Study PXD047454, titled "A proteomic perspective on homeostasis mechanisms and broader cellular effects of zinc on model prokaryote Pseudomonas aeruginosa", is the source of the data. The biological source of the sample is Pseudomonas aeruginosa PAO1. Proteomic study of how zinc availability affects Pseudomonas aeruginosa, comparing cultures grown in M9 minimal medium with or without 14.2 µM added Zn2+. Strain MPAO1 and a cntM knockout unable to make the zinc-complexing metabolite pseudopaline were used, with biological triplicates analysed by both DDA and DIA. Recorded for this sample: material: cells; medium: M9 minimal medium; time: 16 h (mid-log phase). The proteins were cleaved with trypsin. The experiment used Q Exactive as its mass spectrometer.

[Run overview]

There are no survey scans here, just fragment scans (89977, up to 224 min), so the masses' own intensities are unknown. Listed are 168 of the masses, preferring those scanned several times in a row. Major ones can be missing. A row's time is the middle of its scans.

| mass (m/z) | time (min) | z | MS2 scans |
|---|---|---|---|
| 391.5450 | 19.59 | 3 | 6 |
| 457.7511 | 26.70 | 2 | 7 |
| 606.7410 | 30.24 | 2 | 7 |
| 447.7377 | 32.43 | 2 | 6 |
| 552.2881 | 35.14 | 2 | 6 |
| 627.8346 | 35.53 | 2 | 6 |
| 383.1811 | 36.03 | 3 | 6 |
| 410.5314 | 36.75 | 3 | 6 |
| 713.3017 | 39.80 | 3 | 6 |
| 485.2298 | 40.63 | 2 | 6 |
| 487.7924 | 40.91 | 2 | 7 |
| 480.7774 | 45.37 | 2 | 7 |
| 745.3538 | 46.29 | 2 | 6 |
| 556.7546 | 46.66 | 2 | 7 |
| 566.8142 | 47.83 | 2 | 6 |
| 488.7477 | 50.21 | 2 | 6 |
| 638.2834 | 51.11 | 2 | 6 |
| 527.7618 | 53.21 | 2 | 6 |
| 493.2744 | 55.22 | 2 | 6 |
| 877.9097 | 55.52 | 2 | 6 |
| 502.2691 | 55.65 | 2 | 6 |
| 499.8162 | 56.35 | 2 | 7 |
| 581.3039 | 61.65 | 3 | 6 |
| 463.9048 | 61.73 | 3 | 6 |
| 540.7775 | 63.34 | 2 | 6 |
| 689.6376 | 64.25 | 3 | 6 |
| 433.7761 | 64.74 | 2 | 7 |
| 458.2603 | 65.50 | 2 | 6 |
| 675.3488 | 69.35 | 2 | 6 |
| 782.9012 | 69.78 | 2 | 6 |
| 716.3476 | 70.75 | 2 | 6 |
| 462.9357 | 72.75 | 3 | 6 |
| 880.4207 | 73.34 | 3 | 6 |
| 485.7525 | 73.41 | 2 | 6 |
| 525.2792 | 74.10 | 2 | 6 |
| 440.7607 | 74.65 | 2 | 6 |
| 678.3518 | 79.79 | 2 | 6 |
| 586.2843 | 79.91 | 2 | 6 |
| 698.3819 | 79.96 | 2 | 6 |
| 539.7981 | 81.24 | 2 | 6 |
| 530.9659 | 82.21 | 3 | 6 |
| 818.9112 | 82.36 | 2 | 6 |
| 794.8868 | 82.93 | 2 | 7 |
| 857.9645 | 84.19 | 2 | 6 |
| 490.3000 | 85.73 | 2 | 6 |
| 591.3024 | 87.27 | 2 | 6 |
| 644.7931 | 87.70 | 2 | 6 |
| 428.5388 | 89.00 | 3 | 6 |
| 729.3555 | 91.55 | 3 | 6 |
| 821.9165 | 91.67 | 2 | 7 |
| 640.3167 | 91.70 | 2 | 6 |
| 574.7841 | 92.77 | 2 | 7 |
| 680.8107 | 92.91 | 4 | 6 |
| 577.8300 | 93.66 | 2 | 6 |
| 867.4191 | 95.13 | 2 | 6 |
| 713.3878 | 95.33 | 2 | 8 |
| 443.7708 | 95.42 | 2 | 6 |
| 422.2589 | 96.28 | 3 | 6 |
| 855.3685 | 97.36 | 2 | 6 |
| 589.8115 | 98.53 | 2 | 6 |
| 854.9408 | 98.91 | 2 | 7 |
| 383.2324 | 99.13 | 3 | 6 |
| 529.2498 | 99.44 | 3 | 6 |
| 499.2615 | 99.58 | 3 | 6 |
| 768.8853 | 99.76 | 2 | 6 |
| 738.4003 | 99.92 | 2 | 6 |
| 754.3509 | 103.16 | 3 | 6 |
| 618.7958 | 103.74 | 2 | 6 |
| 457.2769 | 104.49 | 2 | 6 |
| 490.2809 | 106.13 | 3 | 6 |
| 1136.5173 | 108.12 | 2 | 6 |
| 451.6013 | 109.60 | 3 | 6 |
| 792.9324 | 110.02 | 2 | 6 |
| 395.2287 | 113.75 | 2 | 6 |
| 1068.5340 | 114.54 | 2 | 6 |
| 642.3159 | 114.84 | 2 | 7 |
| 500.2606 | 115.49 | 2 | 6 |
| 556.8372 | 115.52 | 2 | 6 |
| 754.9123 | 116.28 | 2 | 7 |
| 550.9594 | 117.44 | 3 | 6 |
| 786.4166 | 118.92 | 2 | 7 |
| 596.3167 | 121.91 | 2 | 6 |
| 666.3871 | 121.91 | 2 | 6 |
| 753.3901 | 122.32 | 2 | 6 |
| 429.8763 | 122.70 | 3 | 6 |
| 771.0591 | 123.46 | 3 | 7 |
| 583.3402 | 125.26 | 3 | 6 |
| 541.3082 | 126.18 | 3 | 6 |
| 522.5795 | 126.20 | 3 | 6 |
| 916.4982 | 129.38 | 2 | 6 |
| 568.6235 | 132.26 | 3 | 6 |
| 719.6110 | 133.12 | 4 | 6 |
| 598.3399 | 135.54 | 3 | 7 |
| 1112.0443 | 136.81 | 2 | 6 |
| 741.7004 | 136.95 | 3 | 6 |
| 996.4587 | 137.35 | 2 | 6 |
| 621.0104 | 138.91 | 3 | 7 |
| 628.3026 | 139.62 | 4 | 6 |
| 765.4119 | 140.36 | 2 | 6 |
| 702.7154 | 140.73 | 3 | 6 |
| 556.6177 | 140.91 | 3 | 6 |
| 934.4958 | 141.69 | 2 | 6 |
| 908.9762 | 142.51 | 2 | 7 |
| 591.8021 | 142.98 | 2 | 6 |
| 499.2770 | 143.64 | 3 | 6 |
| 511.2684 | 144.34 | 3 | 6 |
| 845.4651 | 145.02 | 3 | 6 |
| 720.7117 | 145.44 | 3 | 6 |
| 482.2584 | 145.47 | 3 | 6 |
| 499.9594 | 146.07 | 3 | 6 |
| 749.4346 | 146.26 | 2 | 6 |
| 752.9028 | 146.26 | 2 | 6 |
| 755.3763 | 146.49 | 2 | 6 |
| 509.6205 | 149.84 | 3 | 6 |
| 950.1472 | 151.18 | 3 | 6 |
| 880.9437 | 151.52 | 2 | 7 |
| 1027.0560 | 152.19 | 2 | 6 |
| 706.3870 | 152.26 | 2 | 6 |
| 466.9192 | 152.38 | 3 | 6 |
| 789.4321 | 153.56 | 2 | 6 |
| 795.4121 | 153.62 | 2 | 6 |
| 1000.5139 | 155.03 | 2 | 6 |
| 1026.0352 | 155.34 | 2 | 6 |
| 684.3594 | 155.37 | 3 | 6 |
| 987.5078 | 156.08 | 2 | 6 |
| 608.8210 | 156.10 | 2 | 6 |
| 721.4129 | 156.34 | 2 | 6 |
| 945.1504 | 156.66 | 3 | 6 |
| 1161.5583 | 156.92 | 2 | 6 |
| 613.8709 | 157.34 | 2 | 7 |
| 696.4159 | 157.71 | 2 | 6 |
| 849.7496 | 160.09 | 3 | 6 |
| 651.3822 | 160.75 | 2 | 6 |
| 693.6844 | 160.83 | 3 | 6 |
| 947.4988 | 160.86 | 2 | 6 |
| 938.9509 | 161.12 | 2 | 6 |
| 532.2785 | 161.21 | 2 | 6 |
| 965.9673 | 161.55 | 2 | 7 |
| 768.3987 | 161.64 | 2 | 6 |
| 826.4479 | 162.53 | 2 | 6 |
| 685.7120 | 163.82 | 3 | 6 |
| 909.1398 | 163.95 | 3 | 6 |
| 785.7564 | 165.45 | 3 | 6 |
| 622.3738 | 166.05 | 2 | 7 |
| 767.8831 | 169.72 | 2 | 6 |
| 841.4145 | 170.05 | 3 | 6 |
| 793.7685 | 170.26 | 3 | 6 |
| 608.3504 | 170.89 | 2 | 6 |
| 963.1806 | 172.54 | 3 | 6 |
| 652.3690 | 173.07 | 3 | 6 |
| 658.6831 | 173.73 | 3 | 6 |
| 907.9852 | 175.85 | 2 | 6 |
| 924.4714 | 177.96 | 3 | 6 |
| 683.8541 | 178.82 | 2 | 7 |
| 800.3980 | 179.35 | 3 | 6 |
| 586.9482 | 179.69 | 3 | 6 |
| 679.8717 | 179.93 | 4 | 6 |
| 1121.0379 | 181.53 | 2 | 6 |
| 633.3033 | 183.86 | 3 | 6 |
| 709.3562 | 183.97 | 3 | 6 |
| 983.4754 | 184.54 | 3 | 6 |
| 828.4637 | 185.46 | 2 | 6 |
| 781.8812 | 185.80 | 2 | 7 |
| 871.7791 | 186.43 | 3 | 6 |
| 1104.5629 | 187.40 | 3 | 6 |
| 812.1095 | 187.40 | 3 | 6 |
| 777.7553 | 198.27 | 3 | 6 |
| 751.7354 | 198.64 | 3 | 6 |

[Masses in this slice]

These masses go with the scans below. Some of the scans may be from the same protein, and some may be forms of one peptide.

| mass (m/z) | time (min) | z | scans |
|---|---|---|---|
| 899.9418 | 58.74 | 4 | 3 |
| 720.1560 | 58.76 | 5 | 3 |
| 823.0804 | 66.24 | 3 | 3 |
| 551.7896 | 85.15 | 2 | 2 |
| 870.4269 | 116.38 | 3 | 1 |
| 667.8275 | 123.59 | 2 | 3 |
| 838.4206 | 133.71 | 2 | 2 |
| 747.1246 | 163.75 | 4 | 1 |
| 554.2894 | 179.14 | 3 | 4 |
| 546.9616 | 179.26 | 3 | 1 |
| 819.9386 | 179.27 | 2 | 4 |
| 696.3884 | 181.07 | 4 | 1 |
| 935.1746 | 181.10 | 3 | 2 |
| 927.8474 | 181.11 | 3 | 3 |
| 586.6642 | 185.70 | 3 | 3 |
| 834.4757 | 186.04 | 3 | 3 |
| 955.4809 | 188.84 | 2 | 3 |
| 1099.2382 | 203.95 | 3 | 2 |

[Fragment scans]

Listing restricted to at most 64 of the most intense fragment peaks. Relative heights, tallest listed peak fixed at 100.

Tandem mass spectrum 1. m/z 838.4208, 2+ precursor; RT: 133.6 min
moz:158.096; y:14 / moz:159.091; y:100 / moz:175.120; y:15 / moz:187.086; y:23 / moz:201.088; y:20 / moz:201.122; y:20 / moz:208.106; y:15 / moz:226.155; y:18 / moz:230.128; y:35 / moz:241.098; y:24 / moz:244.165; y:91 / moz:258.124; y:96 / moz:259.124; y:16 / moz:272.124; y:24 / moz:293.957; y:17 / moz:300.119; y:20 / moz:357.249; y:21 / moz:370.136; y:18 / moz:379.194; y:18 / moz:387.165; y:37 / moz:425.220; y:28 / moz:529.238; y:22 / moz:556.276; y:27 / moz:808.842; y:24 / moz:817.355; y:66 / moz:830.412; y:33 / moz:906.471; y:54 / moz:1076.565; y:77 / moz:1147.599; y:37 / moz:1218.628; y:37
Likeliest peptide: WAEAAAGIMTTDTLPK (99%)
Protein: Arginine biosynthesis bifunctional protein ArgJ (argJ, Q9HW04)
Labelled peaks:
Imm-W: 159.091
int. AE: 201.088
y2-H2O: 226.155
a2: 230.128
y2: 244.165
b2: 258.124
int. AEA: 272.124
y3: 357.249
b3: 387.165
b5: 529.238
y10: 1076.565
y11: 1147.599
y12: 1218.628

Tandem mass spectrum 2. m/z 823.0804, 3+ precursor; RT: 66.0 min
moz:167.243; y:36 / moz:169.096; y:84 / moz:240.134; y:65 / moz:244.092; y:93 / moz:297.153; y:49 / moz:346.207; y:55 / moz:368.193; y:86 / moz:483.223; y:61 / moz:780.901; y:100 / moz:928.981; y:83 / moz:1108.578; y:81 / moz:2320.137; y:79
Likeliest peptide: DQPAAQPAQPLNQPHTIDAQAQK (90%)
Protein: Sec-independent protein translocase protein TatA (tatA, Q9HUB5)
Labelled peaks:
int. PA: 169.096
int. PAA: 240.134
b2: 244.092
int. QPA: 297.153
y3: 346.207
int. QPAA: 368.193
b5: 483.223
y14 2+: 780.901
y17 2+: 928.981
y10: 1108.578

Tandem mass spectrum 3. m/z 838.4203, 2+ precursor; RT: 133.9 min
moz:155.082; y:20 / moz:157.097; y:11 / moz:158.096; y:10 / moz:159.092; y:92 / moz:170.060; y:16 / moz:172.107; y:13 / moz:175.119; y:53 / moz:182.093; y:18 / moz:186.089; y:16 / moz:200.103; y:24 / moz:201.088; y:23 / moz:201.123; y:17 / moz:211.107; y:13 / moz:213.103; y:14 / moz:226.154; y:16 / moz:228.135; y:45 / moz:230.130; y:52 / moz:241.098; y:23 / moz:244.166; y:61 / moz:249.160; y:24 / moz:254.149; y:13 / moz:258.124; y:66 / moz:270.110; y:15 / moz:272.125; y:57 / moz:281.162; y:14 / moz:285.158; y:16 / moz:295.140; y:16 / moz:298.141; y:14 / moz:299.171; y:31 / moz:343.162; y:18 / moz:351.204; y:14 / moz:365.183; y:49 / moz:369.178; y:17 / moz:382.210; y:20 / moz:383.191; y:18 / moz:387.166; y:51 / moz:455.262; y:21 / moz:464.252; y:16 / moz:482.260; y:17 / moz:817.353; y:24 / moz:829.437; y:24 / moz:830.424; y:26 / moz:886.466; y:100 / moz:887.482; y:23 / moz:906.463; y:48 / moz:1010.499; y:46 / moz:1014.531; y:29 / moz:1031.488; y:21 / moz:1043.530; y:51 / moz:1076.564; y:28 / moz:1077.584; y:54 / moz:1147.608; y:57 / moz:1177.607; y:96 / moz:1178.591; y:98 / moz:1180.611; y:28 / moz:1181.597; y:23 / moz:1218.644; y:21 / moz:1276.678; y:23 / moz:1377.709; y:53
The same precursor as scan 1 and at about the same time. Recurring here: scan 1's b2, b3, y2, y10, y11 and y12.
Likeliest peptide: WAEAAAGIMTTDTLPK (90%)
Protein: Arginine biosynthesis bifunctional protein ArgJ (argJ, Q9HW04)
Labelled peaks:
Imm-W: 159.092
int. AAG: 200.103
y2-H2O: 226.154
a2: 230.130
y2: 244.166
b2: 258.124
int. AEA: 272.125
int. AEAA: 343.162
b3: 387.166
y8: 906.463
y10: 1076.564
y11: 1147.608
y12: 1218.644

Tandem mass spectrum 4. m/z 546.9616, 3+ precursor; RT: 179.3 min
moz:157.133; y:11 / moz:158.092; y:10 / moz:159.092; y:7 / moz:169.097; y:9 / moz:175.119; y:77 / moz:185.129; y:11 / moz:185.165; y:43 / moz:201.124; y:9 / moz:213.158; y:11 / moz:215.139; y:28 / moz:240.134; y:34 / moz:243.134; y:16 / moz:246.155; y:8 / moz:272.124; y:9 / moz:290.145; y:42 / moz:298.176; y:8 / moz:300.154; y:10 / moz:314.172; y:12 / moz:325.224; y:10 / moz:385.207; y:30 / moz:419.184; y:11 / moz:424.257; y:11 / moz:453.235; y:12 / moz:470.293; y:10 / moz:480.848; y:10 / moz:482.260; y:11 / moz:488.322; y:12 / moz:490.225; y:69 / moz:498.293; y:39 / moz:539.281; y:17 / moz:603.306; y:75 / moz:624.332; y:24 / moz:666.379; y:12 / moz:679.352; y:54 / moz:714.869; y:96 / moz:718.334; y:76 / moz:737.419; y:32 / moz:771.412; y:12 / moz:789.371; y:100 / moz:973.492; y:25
Likeliest peptide: IEAALPAALADLAEDR (99%)
Protein: Arginine biosynthesis bifunctional protein ArgJ (argJ, Q9HW04)
Labelled peaks:
int. AL-CO: 157.133
y1-NH3: 158.092
int. PA: 169.097
y1: 175.119
int. AL: 185.129
a2: 215.139
int. PAA: 240.134
b2: 243.134
int. EAA: 272.124
y2: 290.145
int. LAD: 300.154
b3: 314.172
b4: 385.207
y3: 419.184
int. PAALA: 424.257
a5: 470.293
y4: 490.225
b5: 498.293
int. PAALAD: 539.281
y5: 603.306
b7: 666.379
y6: 718.334
b8: 737.419
y7: 789.371
y9: 973.492

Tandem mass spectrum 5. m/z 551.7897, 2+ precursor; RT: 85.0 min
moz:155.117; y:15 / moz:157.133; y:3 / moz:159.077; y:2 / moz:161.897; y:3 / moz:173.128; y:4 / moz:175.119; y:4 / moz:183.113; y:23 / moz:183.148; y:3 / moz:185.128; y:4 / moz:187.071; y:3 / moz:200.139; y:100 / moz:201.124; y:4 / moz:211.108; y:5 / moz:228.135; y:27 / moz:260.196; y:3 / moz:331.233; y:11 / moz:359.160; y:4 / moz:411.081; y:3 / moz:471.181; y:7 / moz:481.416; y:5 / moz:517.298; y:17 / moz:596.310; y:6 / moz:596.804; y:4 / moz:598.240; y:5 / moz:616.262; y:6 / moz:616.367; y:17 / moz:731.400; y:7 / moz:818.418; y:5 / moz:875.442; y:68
Likeliest peptide: NLGSDVGEAIK (99%)
Protein: Sec-independent protein translocase protein TatA (tatA, Q9HUB5)
Labelled peaks:
int. AI-CO: 157.133
int. GE-CO: 159.077
int. AI: 185.128
int. GE: 187.071
a2: 200.139
b2-NH3: 211.108
b2: 228.135
y2: 260.196
y3: 331.233
y5: 517.298
y6: 616.367
y7: 731.400
y8: 818.418
y9: 875.442

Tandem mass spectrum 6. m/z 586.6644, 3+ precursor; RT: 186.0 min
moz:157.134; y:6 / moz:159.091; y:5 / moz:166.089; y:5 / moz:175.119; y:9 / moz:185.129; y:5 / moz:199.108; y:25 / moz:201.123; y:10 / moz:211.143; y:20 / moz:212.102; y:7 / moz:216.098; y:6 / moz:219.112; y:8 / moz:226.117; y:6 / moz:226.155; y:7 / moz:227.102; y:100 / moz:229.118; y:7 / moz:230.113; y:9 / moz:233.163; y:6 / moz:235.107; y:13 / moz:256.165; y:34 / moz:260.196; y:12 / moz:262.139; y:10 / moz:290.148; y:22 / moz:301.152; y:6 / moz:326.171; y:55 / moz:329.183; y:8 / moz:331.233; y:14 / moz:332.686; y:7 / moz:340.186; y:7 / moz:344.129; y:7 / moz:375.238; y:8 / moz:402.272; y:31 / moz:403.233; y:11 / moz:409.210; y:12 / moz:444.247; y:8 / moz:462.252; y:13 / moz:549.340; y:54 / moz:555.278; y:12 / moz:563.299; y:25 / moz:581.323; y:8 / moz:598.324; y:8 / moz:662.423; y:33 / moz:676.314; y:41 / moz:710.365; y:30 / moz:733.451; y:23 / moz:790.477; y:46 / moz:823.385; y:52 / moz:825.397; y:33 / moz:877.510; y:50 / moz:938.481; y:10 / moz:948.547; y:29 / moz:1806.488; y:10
Likeliest peptide: AALPEVTQASGALFAALK (99%)
Protein: Arginine biosynthesis bifunctional protein ArgJ (argJ, Q9HW04)
Labelled peaks:
int. ASG: 216.098
b3: 256.165
y2: 260.196
int. FAA: 290.148
int. TQA: 301.152
int. PEV: 326.171
int. VTQ: 329.183
y3: 331.233
int. LPE: 340.186
y4: 402.272
int. ALFA: 403.233
y5: 549.340
int. PEVTQ: 555.278
b6: 581.323
y6: 662.423
y7: 733.451
y8: 790.477
y9: 877.510
y10: 948.547
Probable second peptide in the scan: KPMDFGFLDFTSLDK (3+), giving b2 226.155, y2 262.139, y4 462.252, y5 563.299, b6 676.314, y6 710.365, y7 825.397, y8 938.481

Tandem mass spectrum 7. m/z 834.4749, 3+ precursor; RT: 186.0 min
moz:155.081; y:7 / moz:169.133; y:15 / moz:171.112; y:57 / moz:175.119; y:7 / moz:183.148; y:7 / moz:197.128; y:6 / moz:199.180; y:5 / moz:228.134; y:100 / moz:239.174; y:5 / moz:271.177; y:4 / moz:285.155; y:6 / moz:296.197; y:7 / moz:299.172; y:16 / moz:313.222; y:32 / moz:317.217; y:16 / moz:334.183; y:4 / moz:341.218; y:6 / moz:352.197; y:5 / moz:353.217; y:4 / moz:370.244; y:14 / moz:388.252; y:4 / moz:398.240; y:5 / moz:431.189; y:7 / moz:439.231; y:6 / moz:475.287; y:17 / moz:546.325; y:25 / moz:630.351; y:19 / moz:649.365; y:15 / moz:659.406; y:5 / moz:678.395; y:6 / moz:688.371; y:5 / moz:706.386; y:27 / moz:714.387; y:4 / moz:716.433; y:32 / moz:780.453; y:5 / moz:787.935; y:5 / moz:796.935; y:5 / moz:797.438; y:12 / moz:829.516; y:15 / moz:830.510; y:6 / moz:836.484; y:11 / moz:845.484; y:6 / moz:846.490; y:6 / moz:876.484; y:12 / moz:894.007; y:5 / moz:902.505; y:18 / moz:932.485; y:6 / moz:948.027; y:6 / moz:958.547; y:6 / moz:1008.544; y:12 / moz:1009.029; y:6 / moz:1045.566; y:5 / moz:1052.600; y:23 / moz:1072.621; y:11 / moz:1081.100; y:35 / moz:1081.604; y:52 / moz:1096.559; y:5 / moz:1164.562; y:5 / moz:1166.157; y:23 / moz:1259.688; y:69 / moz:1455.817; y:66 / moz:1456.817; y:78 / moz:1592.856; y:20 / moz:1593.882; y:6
Likeliest peptide: AVGLGPLSTLHPVPGFELGIASAGIK (99%)
Protein: Arginine biosynthesis bifunctional protein ArgJ (argJ, Q9HW04)
Labelled peaks:
int. GP: 155.081
int. PV-CO: 169.133
b2: 171.112
int. PV: 197.128
b3: 228.134
a4: 313.222
y3: 317.217
b4: 341.218
int. TLH: 352.197
y4-H2O: 370.244
y4: 388.252
b5: 398.240
int. PGFE: 431.189
int. STLH: 439.231
y5: 475.287
y6: 546.325
y13 2+: 630.351
int. PLSTLH: 649.365
y7: 659.406
y8: 716.433
y16-H2O 2+: 787.935
y16 2+: 796.935
y9: 829.516
y10: 958.547
y21 2+: 1052.600
y22 2+: 1081.100
y22 2+ isotope: 1081.604
y24 2+: 1166.157
y13: 1259.688
y15: 1455.817
y15 isotope: 1456.817
y16: 1592.856

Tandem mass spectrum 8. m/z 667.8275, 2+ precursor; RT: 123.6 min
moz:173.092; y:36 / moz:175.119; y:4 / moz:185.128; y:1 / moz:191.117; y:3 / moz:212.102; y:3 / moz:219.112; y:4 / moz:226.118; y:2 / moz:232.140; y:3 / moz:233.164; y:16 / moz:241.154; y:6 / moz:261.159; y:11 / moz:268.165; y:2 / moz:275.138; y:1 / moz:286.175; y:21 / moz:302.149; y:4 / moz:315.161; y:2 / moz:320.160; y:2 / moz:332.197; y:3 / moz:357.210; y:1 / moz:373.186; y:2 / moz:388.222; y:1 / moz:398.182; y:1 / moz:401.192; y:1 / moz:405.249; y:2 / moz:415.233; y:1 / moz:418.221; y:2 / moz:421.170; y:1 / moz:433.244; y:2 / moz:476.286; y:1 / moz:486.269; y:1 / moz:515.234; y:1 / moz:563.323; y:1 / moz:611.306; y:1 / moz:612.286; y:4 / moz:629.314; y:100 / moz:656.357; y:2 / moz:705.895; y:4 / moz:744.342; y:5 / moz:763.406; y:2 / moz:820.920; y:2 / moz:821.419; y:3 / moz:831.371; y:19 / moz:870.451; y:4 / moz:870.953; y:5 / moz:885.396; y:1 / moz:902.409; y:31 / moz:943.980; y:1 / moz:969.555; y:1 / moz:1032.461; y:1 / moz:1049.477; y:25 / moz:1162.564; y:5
Likeliest peptide: TALFASDPNWGR (99%)
Protein: Arginine biosynthesis bifunctional protein ArgJ (argJ, Q9HW04)
Labelled peaks:
b2: 173.092
y1: 175.119
int. AL: 185.128
int. FA-CO: 191.117
int. PN: 212.102
int. FA: 219.112
y2: 232.140
int. LF-CO: 233.164
int. LF: 261.159
b3-H2O: 268.165
b3: 286.175
int. ALF: 332.197
int. PNW: 398.182
y3-NH3: 401.192
a4: 405.249
b4-H2O: 415.233
y3: 418.221
int. FASD: 421.170
b4: 433.244
b5-H2O: 486.269
y4-NH3: 515.234
y5-NH3: 612.286
y5: 629.314
y6: 744.342
y7: 831.371
y8: 902.409
y9: 1049.477
y10: 1162.564

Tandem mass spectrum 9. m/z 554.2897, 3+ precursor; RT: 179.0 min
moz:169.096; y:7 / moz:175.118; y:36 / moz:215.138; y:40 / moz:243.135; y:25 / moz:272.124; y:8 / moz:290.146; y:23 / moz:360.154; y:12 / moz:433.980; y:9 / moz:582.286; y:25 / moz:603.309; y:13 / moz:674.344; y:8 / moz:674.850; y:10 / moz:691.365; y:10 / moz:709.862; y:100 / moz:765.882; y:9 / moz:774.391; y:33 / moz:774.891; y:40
Likeliest peptide: IEAALPAALADLAEDR with a sodium ion in place of a proton (+21.982 Da) (unlocalised) (40%)
Protein: Arginine biosynthesis bifunctional protein ArgJ (argJ, Q9HW04), if the peptide is right
Labelled peaks:
int. PA: 169.096
y1: 175.118
a2: 215.138
b2: 243.135
int. EAA: 272.124
y2: 290.146
y11 2+: 582.286
y5: 603.309
y13 2+: 674.344
y13 2+ isotope: 674.850
y14 2+: 709.862
y15-NH3 2+: 765.882
y15 2+: 774.391
y15 2+ isotope: 774.891

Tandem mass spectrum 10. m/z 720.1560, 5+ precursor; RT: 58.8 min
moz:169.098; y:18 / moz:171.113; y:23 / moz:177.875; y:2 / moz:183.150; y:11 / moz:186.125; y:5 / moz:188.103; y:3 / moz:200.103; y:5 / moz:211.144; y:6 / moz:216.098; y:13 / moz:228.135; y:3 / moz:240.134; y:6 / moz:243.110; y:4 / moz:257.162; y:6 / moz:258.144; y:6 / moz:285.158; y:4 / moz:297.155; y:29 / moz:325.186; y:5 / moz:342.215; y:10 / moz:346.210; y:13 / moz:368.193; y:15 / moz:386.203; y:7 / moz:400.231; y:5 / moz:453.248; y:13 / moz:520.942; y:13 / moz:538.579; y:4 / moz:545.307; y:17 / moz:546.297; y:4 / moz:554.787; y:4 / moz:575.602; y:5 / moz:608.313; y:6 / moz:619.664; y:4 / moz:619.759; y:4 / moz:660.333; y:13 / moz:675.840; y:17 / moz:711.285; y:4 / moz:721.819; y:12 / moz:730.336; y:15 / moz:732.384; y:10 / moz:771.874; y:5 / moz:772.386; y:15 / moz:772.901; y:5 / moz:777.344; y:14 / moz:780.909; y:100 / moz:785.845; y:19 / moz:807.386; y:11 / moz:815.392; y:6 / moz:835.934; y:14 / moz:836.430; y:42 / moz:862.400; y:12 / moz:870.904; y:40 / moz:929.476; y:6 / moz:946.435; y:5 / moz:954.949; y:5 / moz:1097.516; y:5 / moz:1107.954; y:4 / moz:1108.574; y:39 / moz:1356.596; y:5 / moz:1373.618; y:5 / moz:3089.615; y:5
Compared with scan 2, this peptide measures about 1129.52 Da heavier. The peaks in common include scan 2's y3, y10 and y14 2+. Shifted by that mass: scan 2's b2 to 1373.618 (b12 here).
Likeliest peptide: AVNTEEDDKKDQPAAQPAQPLNQPHTIDAQAQK (90%)
Protein: Sec-independent protein translocase protein TatA (tatA, Q9HUB5)
Labelled peaks:
int. PA: 169.098
b2: 171.113
int. PL-CO: 183.150
int. NT-CO: 188.103
int. AQ: 200.103
int. PL: 211.144
int. NT: 216.098
int. LN: 228.135
int. PAA: 240.134
int. NQ: 243.110
a3: 257.162
y2-NH3: 258.144
b3: 285.158
int. QPA: 297.155
int. PLN: 325.186
y3: 346.210
b4-H2O: 368.193
b4: 386.203
int. QPLN: 453.248
y14 3+: 520.942
y5: 545.307
y10 2+: 554.787
y17 3+: 619.664
y6: 660.333
y12 2+: 675.840
y13 2+: 732.384
y14 2+: 780.909
y15-H2O 2+: 835.934
y15-NH3 2+: 836.430
b16-NH3 2+: 862.400
b16 2+: 870.904
b18-NH3 2+: 946.435
b18 2+: 954.949
y10: 1108.574
b12-NH3: 1356.596
b12: 1373.618

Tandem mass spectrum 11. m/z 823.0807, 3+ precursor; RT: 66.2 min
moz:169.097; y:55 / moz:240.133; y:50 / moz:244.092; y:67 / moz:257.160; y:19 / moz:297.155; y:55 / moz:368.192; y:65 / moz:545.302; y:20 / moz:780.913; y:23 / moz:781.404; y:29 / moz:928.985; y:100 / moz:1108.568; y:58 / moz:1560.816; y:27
Same precursor as scan 2 and at about the same time. Recurring here: scan 2's b2, y10, y14 2+ and y17 2+.
Likeliest peptide: DQPAAQPAQPLNQPHTIDAQAQK (60%)
Protein: Sec-independent protein translocase protein TatA (tatA, Q9HUB5), if the peptide is right
Labelled peaks:
int. PA: 169.097
int. PAA: 240.133
b2: 244.092
y2-H2O: 257.160
int. QPA: 297.155
int. QPAA: 368.192
y5: 545.302
y14 2+: 780.913
y17 2+: 928.985
y10: 1108.568
y14: 1560.816

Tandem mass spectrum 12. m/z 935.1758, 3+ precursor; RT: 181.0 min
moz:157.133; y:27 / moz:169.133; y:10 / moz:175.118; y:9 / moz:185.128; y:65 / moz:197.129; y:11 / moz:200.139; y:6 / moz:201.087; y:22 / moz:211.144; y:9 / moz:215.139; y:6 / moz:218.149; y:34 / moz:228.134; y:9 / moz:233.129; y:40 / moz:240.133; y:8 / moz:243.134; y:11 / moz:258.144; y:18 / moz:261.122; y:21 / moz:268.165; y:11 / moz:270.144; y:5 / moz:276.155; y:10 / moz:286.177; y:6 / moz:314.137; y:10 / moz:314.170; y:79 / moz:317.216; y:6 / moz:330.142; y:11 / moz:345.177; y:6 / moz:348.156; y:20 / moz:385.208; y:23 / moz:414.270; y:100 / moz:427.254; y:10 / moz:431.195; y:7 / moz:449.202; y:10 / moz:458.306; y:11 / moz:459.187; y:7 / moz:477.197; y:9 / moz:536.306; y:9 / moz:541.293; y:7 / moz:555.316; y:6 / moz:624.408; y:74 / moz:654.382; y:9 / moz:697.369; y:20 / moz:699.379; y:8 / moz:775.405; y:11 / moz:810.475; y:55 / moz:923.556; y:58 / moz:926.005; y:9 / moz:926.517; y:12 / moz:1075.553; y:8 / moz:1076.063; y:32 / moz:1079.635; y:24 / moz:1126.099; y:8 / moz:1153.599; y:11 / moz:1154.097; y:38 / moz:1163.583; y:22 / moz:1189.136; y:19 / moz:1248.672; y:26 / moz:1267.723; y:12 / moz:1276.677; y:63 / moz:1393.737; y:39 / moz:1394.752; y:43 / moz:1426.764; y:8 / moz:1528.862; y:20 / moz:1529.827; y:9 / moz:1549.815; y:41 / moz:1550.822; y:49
Likeliest peptide: LAELAGVAETSVLPYSTGVIGEPLPVAK, carrying a sodium ion in place of a proton (+21.982 Da) at an undetermined site (90%)
Protein: Arginine biosynthesis bifunctional protein ArgJ (argJ, Q9HW04)
Labelled peaks:
a2: 157.133
int. PV-CO: 169.133
b2: 185.128
int. PV: 197.129
y2-H2O: 200.139
int. AE: 201.087
int. LP: 211.144
int. EL-CO: 215.139
y2: 218.149
int. AGV: 228.134
int. PY-CO: 233.129
int. TGV-H2O: 240.133
int. EL: 243.134
int. TGV: 258.144
int. PY: 261.122
int. PVA: 268.165
a3: 286.177
b3: 314.170
y3: 317.216
int. PYS-H2O: 330.142
int. STGV: 345.177
int. PYS: 348.156
int. AELA: 385.208
y4: 414.270
b4: 427.254
int. PYST: 449.202
b6: 555.316
y6: 624.408
b7: 654.382
y8: 810.475
y9: 923.556
y21 2+: 1075.553
y11: 1079.635
y23 2+: 1153.599
b12: 1163.583
y24 2+: 1189.136
a13: 1248.672
y13: 1267.723
b13: 1276.677

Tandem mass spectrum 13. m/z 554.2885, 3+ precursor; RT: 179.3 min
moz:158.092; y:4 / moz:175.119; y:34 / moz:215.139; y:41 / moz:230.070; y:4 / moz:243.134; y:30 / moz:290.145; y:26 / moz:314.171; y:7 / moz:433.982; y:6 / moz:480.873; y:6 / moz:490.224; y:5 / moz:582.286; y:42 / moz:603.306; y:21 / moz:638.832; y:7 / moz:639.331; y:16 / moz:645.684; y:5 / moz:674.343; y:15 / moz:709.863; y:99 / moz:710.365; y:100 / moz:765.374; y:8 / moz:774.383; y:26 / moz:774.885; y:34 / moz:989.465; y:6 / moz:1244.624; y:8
Relative to scan 4, the neutral mass is about 21.98 Da heavier. The peaks in common include scan 4's b2, b3, y1, y2, y4 and y5.
Likeliest peptide: IEAALPAALADLAEDR with a sodium ion in place of a proton (+21.982 Da) (unlocalised) (90%)
Protein: Arginine biosynthesis bifunctional protein ArgJ (argJ, Q9HW04)
Labelled peaks:
y1-NH3: 158.092
y1: 175.119
a2: 215.139
b2: 243.134
y2: 290.145
b3: 314.171
y4: 490.224
y11 2+: 582.286
y5: 603.306
y12 2+: 638.832
y13 2+: 674.343
y14 2+: 709.863
y14 2+ isotope: 710.365
y15-H2O 2+: 765.374
y15 2+: 774.383
y15 2+ isotope: 774.885

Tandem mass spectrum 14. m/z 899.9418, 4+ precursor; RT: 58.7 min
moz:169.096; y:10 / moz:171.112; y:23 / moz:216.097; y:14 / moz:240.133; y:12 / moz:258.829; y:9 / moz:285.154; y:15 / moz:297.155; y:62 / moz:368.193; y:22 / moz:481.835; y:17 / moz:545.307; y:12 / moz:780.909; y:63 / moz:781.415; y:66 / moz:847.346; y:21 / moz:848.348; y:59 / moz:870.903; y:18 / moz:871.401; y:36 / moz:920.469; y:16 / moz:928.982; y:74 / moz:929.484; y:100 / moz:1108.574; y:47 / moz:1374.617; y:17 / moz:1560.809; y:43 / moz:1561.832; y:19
Same neutral mass as scan 10, in a different charge state and at about the same time. Recurring here: that scan's b2, b3, b16 2+, y5, y10 and y14 2+.
Likeliest peptide: AVNTEEDDKKDQPAAQPAQPLNQPHTIDAQAQK (60%)
Protein: Sec-independent protein translocase protein TatA (tatA, Q9HUB5), if the peptide is right
Labelled peaks:
int. PA: 169.096
b2: 171.112
int. NT: 216.097
int. PAA: 240.133
b3: 285.154
int. QPA: 297.155
b4-H2O: 368.193
y5: 545.307
y14 2+: 780.909
y14 2+ isotope: 781.415
b16 2+: 870.903
b16 2+ isotope: 871.401
y17-NH3 2+: 920.469
y17 2+: 928.982
y17 2+ isotope: 929.484
y10: 1108.574
y14: 1560.809

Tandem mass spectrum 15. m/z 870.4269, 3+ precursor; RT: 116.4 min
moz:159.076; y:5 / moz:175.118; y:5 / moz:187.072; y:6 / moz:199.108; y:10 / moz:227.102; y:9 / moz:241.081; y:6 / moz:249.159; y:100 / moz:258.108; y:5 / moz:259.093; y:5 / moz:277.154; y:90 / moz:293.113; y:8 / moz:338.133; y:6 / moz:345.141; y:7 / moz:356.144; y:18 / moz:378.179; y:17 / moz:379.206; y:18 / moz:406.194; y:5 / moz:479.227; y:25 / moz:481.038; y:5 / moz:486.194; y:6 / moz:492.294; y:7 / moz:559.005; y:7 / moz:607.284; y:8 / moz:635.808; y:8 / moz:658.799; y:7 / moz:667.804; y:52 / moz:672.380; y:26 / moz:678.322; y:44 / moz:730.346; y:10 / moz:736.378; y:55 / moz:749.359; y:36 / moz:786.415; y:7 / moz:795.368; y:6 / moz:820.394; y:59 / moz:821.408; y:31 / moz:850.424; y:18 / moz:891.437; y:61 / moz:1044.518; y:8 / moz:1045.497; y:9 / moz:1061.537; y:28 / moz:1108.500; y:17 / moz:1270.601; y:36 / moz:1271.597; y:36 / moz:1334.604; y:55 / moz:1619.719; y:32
Likeliest peptide: YLLTNTGNANAGTGEAGLAAAAQTC[+57.0215]AK (90%)
Protein: Arginine biosynthesis bifunctional protein ArgJ (argJ, Q9HW04)
Labelled peaks:
int. TG: 159.076
int. GE: 187.072
a2: 249.159
int. GEA: 258.108
b2: 277.154
int. GTGE: 345.141
y3: 378.179
y4: 479.227
y5: 607.284
y6: 678.322
y16-NH3 2+: 730.346
y7: 749.359
y8: 820.394
y9: 891.437
b10-NH3: 1045.497
y11: 1061.537
Probable second peptide in the scan: LYEPEEENPM[+15.9949]LGFR (2+), giving y1 175.118, y3 379.206, b3 406.194, y4 492.294, y6 736.378, y7 850.424, y9 1108.500, y11 1334.604

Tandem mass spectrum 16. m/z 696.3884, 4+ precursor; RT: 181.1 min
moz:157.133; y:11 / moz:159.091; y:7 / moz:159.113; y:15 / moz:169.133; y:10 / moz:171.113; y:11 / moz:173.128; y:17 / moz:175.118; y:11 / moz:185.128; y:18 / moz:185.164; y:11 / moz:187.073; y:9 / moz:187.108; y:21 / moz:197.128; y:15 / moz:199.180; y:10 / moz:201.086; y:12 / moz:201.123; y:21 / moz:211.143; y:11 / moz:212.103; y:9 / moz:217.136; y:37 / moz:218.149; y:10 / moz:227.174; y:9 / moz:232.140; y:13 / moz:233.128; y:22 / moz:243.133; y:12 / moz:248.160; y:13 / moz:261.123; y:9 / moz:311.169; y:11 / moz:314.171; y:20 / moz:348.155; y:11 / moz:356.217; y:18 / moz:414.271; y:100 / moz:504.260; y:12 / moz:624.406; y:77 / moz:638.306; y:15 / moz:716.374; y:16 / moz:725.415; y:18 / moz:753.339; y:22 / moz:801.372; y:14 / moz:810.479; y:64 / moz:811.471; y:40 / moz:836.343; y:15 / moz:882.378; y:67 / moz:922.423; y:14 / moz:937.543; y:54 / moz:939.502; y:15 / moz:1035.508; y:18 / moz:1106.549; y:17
Likeliest peptide: LAELAGVAETSVLPYSTGVIGEPLPVAK at M+1 (90%)
Protein: Arginine biosynthesis bifunctional protein ArgJ (argJ, Q9HW04)
Labelled peaks:
a2: 157.133
y3 2+: 159.113
b2: 185.128
y2-NH3: 201.123
y2: 218.149
b3: 314.171
int. PYS: 348.155
y4: 414.271
y6: 624.406
b8: 725.415
y8: 810.479

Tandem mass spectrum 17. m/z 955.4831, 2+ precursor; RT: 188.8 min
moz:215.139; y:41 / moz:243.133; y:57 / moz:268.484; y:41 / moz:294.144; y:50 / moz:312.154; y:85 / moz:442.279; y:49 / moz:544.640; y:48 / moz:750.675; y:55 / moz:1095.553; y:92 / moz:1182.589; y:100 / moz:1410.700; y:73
Likeliest peptide: ELSVADLSYDLDTLEVK (90%)
Protein: Probable two-component response regulator (PA4381, Q9HW21)
Labelled peaks:
a2: 215.139
b2: 243.133
b3-H2O: 312.154
y9: 1095.553
y10: 1182.589
y12: 1410.700

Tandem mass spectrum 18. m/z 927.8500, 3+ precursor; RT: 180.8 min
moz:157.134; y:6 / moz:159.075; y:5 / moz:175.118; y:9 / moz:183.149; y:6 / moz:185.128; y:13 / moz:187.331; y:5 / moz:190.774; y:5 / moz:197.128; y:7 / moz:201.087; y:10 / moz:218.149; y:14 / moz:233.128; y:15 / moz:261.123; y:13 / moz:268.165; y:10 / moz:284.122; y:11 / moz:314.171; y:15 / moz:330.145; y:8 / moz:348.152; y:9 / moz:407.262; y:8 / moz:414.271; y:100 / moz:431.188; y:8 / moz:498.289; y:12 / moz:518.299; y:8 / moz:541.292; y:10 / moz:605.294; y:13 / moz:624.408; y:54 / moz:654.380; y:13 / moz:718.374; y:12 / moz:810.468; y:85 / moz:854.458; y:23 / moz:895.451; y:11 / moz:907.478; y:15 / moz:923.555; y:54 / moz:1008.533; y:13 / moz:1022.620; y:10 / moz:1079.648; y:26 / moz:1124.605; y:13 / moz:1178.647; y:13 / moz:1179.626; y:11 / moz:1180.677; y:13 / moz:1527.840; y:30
Against scan 12, the neutral mass is about 21.98 Da lighter. Recurring here: scan 12's b3, b7, y2, y4, y6, y8, y9 and y11.
Likeliest peptide: LAELAGVAETSVLPYSTGVIGEPLPVAK (99%)
Protein: Arginine biosynthesis bifunctional protein ArgJ (argJ, Q9HW04)
Labelled peaks:
a2: 157.134
int. TG: 159.075
b2: 185.128
int. PV: 197.128
int. AE: 201.087
y2: 218.149
int. PY-CO: 233.128
int. PY: 261.123
int. PVA: 268.165
int. GEP: 284.122
b3: 314.171
int. PYS-H2O: 330.145
int. PYS: 348.152
int. PLPV: 407.262
y4: 414.271
b5: 498.289
int. PYSTGV: 605.294
y6: 624.408
b7: 654.380
y8: 810.468
b9: 854.458
y9: 923.555
y10: 1022.620
y11: 1079.648
y12: 1180.677
y15: 1527.840

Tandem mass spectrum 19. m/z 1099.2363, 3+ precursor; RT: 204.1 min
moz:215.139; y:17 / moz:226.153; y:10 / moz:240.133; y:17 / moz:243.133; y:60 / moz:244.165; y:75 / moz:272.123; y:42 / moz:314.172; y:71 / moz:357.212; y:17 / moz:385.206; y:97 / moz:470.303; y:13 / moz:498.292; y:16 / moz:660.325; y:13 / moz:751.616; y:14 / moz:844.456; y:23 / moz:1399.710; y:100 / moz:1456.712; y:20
Compared with scan 4, this peptide measures about 1656.82 Da heavier. Shared peaks include that scan's b2, b3, b4 and b5.
Likeliest peptide: IEAALPAALADLAEDRWAEAAAGIMTTDTLPK (60%)
Protein: Arginine biosynthesis bifunctional protein ArgJ (argJ, Q9HW04), if the peptide is right
Labelled peaks:
a2: 215.139
y2-H2O: 226.153
int. PAA: 240.133
b2: 243.133
y2: 244.165
int. EAA: 272.123
b3: 314.172
a4: 357.212
b4: 385.206
b5: 498.292
y27 2+: 1399.710

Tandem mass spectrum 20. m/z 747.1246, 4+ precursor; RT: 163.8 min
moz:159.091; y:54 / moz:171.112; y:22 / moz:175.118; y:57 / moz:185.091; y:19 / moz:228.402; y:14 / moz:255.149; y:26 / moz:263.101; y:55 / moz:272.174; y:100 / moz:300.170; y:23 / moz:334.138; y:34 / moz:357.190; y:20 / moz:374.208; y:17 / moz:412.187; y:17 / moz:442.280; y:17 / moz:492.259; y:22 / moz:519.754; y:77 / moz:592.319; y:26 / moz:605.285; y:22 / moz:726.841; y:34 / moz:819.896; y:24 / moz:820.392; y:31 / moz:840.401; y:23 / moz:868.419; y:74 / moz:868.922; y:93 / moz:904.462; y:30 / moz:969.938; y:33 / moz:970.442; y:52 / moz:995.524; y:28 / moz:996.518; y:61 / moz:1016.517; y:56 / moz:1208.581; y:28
Likeliest peptide: no peptide assigned

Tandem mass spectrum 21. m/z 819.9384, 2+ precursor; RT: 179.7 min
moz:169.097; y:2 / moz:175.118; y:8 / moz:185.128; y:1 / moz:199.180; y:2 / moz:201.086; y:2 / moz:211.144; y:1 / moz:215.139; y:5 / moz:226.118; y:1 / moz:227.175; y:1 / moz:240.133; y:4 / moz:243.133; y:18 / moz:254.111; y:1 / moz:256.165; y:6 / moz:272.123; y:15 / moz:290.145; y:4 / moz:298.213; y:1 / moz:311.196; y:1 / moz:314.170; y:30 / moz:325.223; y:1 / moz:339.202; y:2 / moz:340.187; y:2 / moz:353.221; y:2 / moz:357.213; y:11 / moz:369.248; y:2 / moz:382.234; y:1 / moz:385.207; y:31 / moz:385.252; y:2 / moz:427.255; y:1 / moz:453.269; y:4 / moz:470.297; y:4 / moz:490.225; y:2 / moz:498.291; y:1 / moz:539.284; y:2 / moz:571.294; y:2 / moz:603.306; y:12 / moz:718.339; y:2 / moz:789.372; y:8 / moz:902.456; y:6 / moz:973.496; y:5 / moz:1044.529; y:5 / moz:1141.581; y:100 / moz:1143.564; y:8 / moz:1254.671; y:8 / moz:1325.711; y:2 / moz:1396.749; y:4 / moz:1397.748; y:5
Same neutral mass as scan 4, in a different charge state and at about the same time. Shared peaks include that scan's b5, y1, y2, y4, y5, y6, y7 and y9.
Likeliest peptide: IEAALPAALADLAEDR (99%)
Protein: Arginine biosynthesis bifunctional protein ArgJ (argJ, Q9HW04)
Labelled peaks:
int. PA: 169.097
y1: 175.118
int. AL: 185.128
int. EA: 201.086
int. LP: 211.144
a2: 215.139
int. PAA: 240.133
b2: 243.133
int. EAA-H2O: 254.111
int. AAL: 256.165
int. EAA: 272.123
y2: 290.145
b3: 314.170
a4: 357.213
b4: 385.207
a5: 470.297
y4: 490.225
b5: 498.291
int. PAALAD: 539.284
y11 2+: 571.294
y5: 603.306
y6: 718.339
y7: 789.372
y8: 902.456
y9: 973.496
y10: 1044.529
y11: 1141.581
y12: 1254.671
y13: 1325.711
y14: 1396.749
y14 isotope: 1397.748

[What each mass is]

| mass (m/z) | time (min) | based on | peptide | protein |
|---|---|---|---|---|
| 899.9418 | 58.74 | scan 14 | AVNTEEDDKKDQPAAQPAQPLNQPHTIDAQAQK (uncertain) | tatA, if the peptide is right |
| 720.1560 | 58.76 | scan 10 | AVNTEEDDKKDQPAAQPAQPLNQPHTIDAQAQK | tatA |
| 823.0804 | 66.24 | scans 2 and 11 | DQPAAQPAQPLNQPHTIDAQAQK | tatA |
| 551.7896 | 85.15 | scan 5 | NLGSDVGEAIK | tatA |
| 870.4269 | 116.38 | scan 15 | YLLTNTGNANAGTGEAGLAAAAQTC[+57.0215]AK | argJ |
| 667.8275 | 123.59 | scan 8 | TALFASDPNWGR | argJ |
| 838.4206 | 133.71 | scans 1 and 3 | WAEAAAGIMTTDTLPK | argJ |
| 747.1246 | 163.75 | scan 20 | unknown | - |
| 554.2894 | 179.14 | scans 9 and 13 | IEAALPAALADLAEDR with a sodium ion in place of a proton (+21.982 Da); the site is not settled | argJ |
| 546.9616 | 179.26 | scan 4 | IEAALPAALADLAEDR | argJ |
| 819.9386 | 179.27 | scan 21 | IEAALPAALADLAEDR | argJ |
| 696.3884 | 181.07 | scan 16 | LAELAGVAETSVLPYSTGVIGEPLPVAK at M+1 | argJ |
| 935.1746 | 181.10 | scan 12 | LAELAGVAETSVLPYSTGVIGEPLPVAK with a sodium ion in place of a proton (+21.982 Da) (unlocalised) | argJ |
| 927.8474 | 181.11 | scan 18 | LAELAGVAETSVLPYSTGVIGEPLPVAK | argJ |
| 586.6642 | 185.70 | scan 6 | AALPEVTQASGALFAALK | argJ |
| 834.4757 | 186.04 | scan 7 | AVGLGPLSTLHPVPGFELGIASAGIK | argJ |
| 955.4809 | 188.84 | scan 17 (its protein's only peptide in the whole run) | ELSVADLSYDLDTLEVK | Probable two-component response regulator (Q9HW21) (rests on one peptide) |
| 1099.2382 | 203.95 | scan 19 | IEAALPAALADLAEDRWAEAAAGIMTTDTLPK (uncertain) | argJ, if the peptide is right |

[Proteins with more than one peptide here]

- Scans 1, 3, 4, 6, 7, 8, 12, 13, 15, 16, 18 and 21: 7 peptides of Arginine biosynthesis bifunctional protein ArgJ (argJ, Q9HW04). These scans cover residues 2-27, 72-158, 240-257 and 310-321 of its 405 residues. Scans 9 and 19 may belong here too.
- Scans 2, 5 and 10: 3 peptides of Sec-independent protein translocase protein TatA (tatA, Q9HUB5). These scans cover residues 27-37 and 42-74 of its 82 residues. Scans 11 and 14 may belong here too.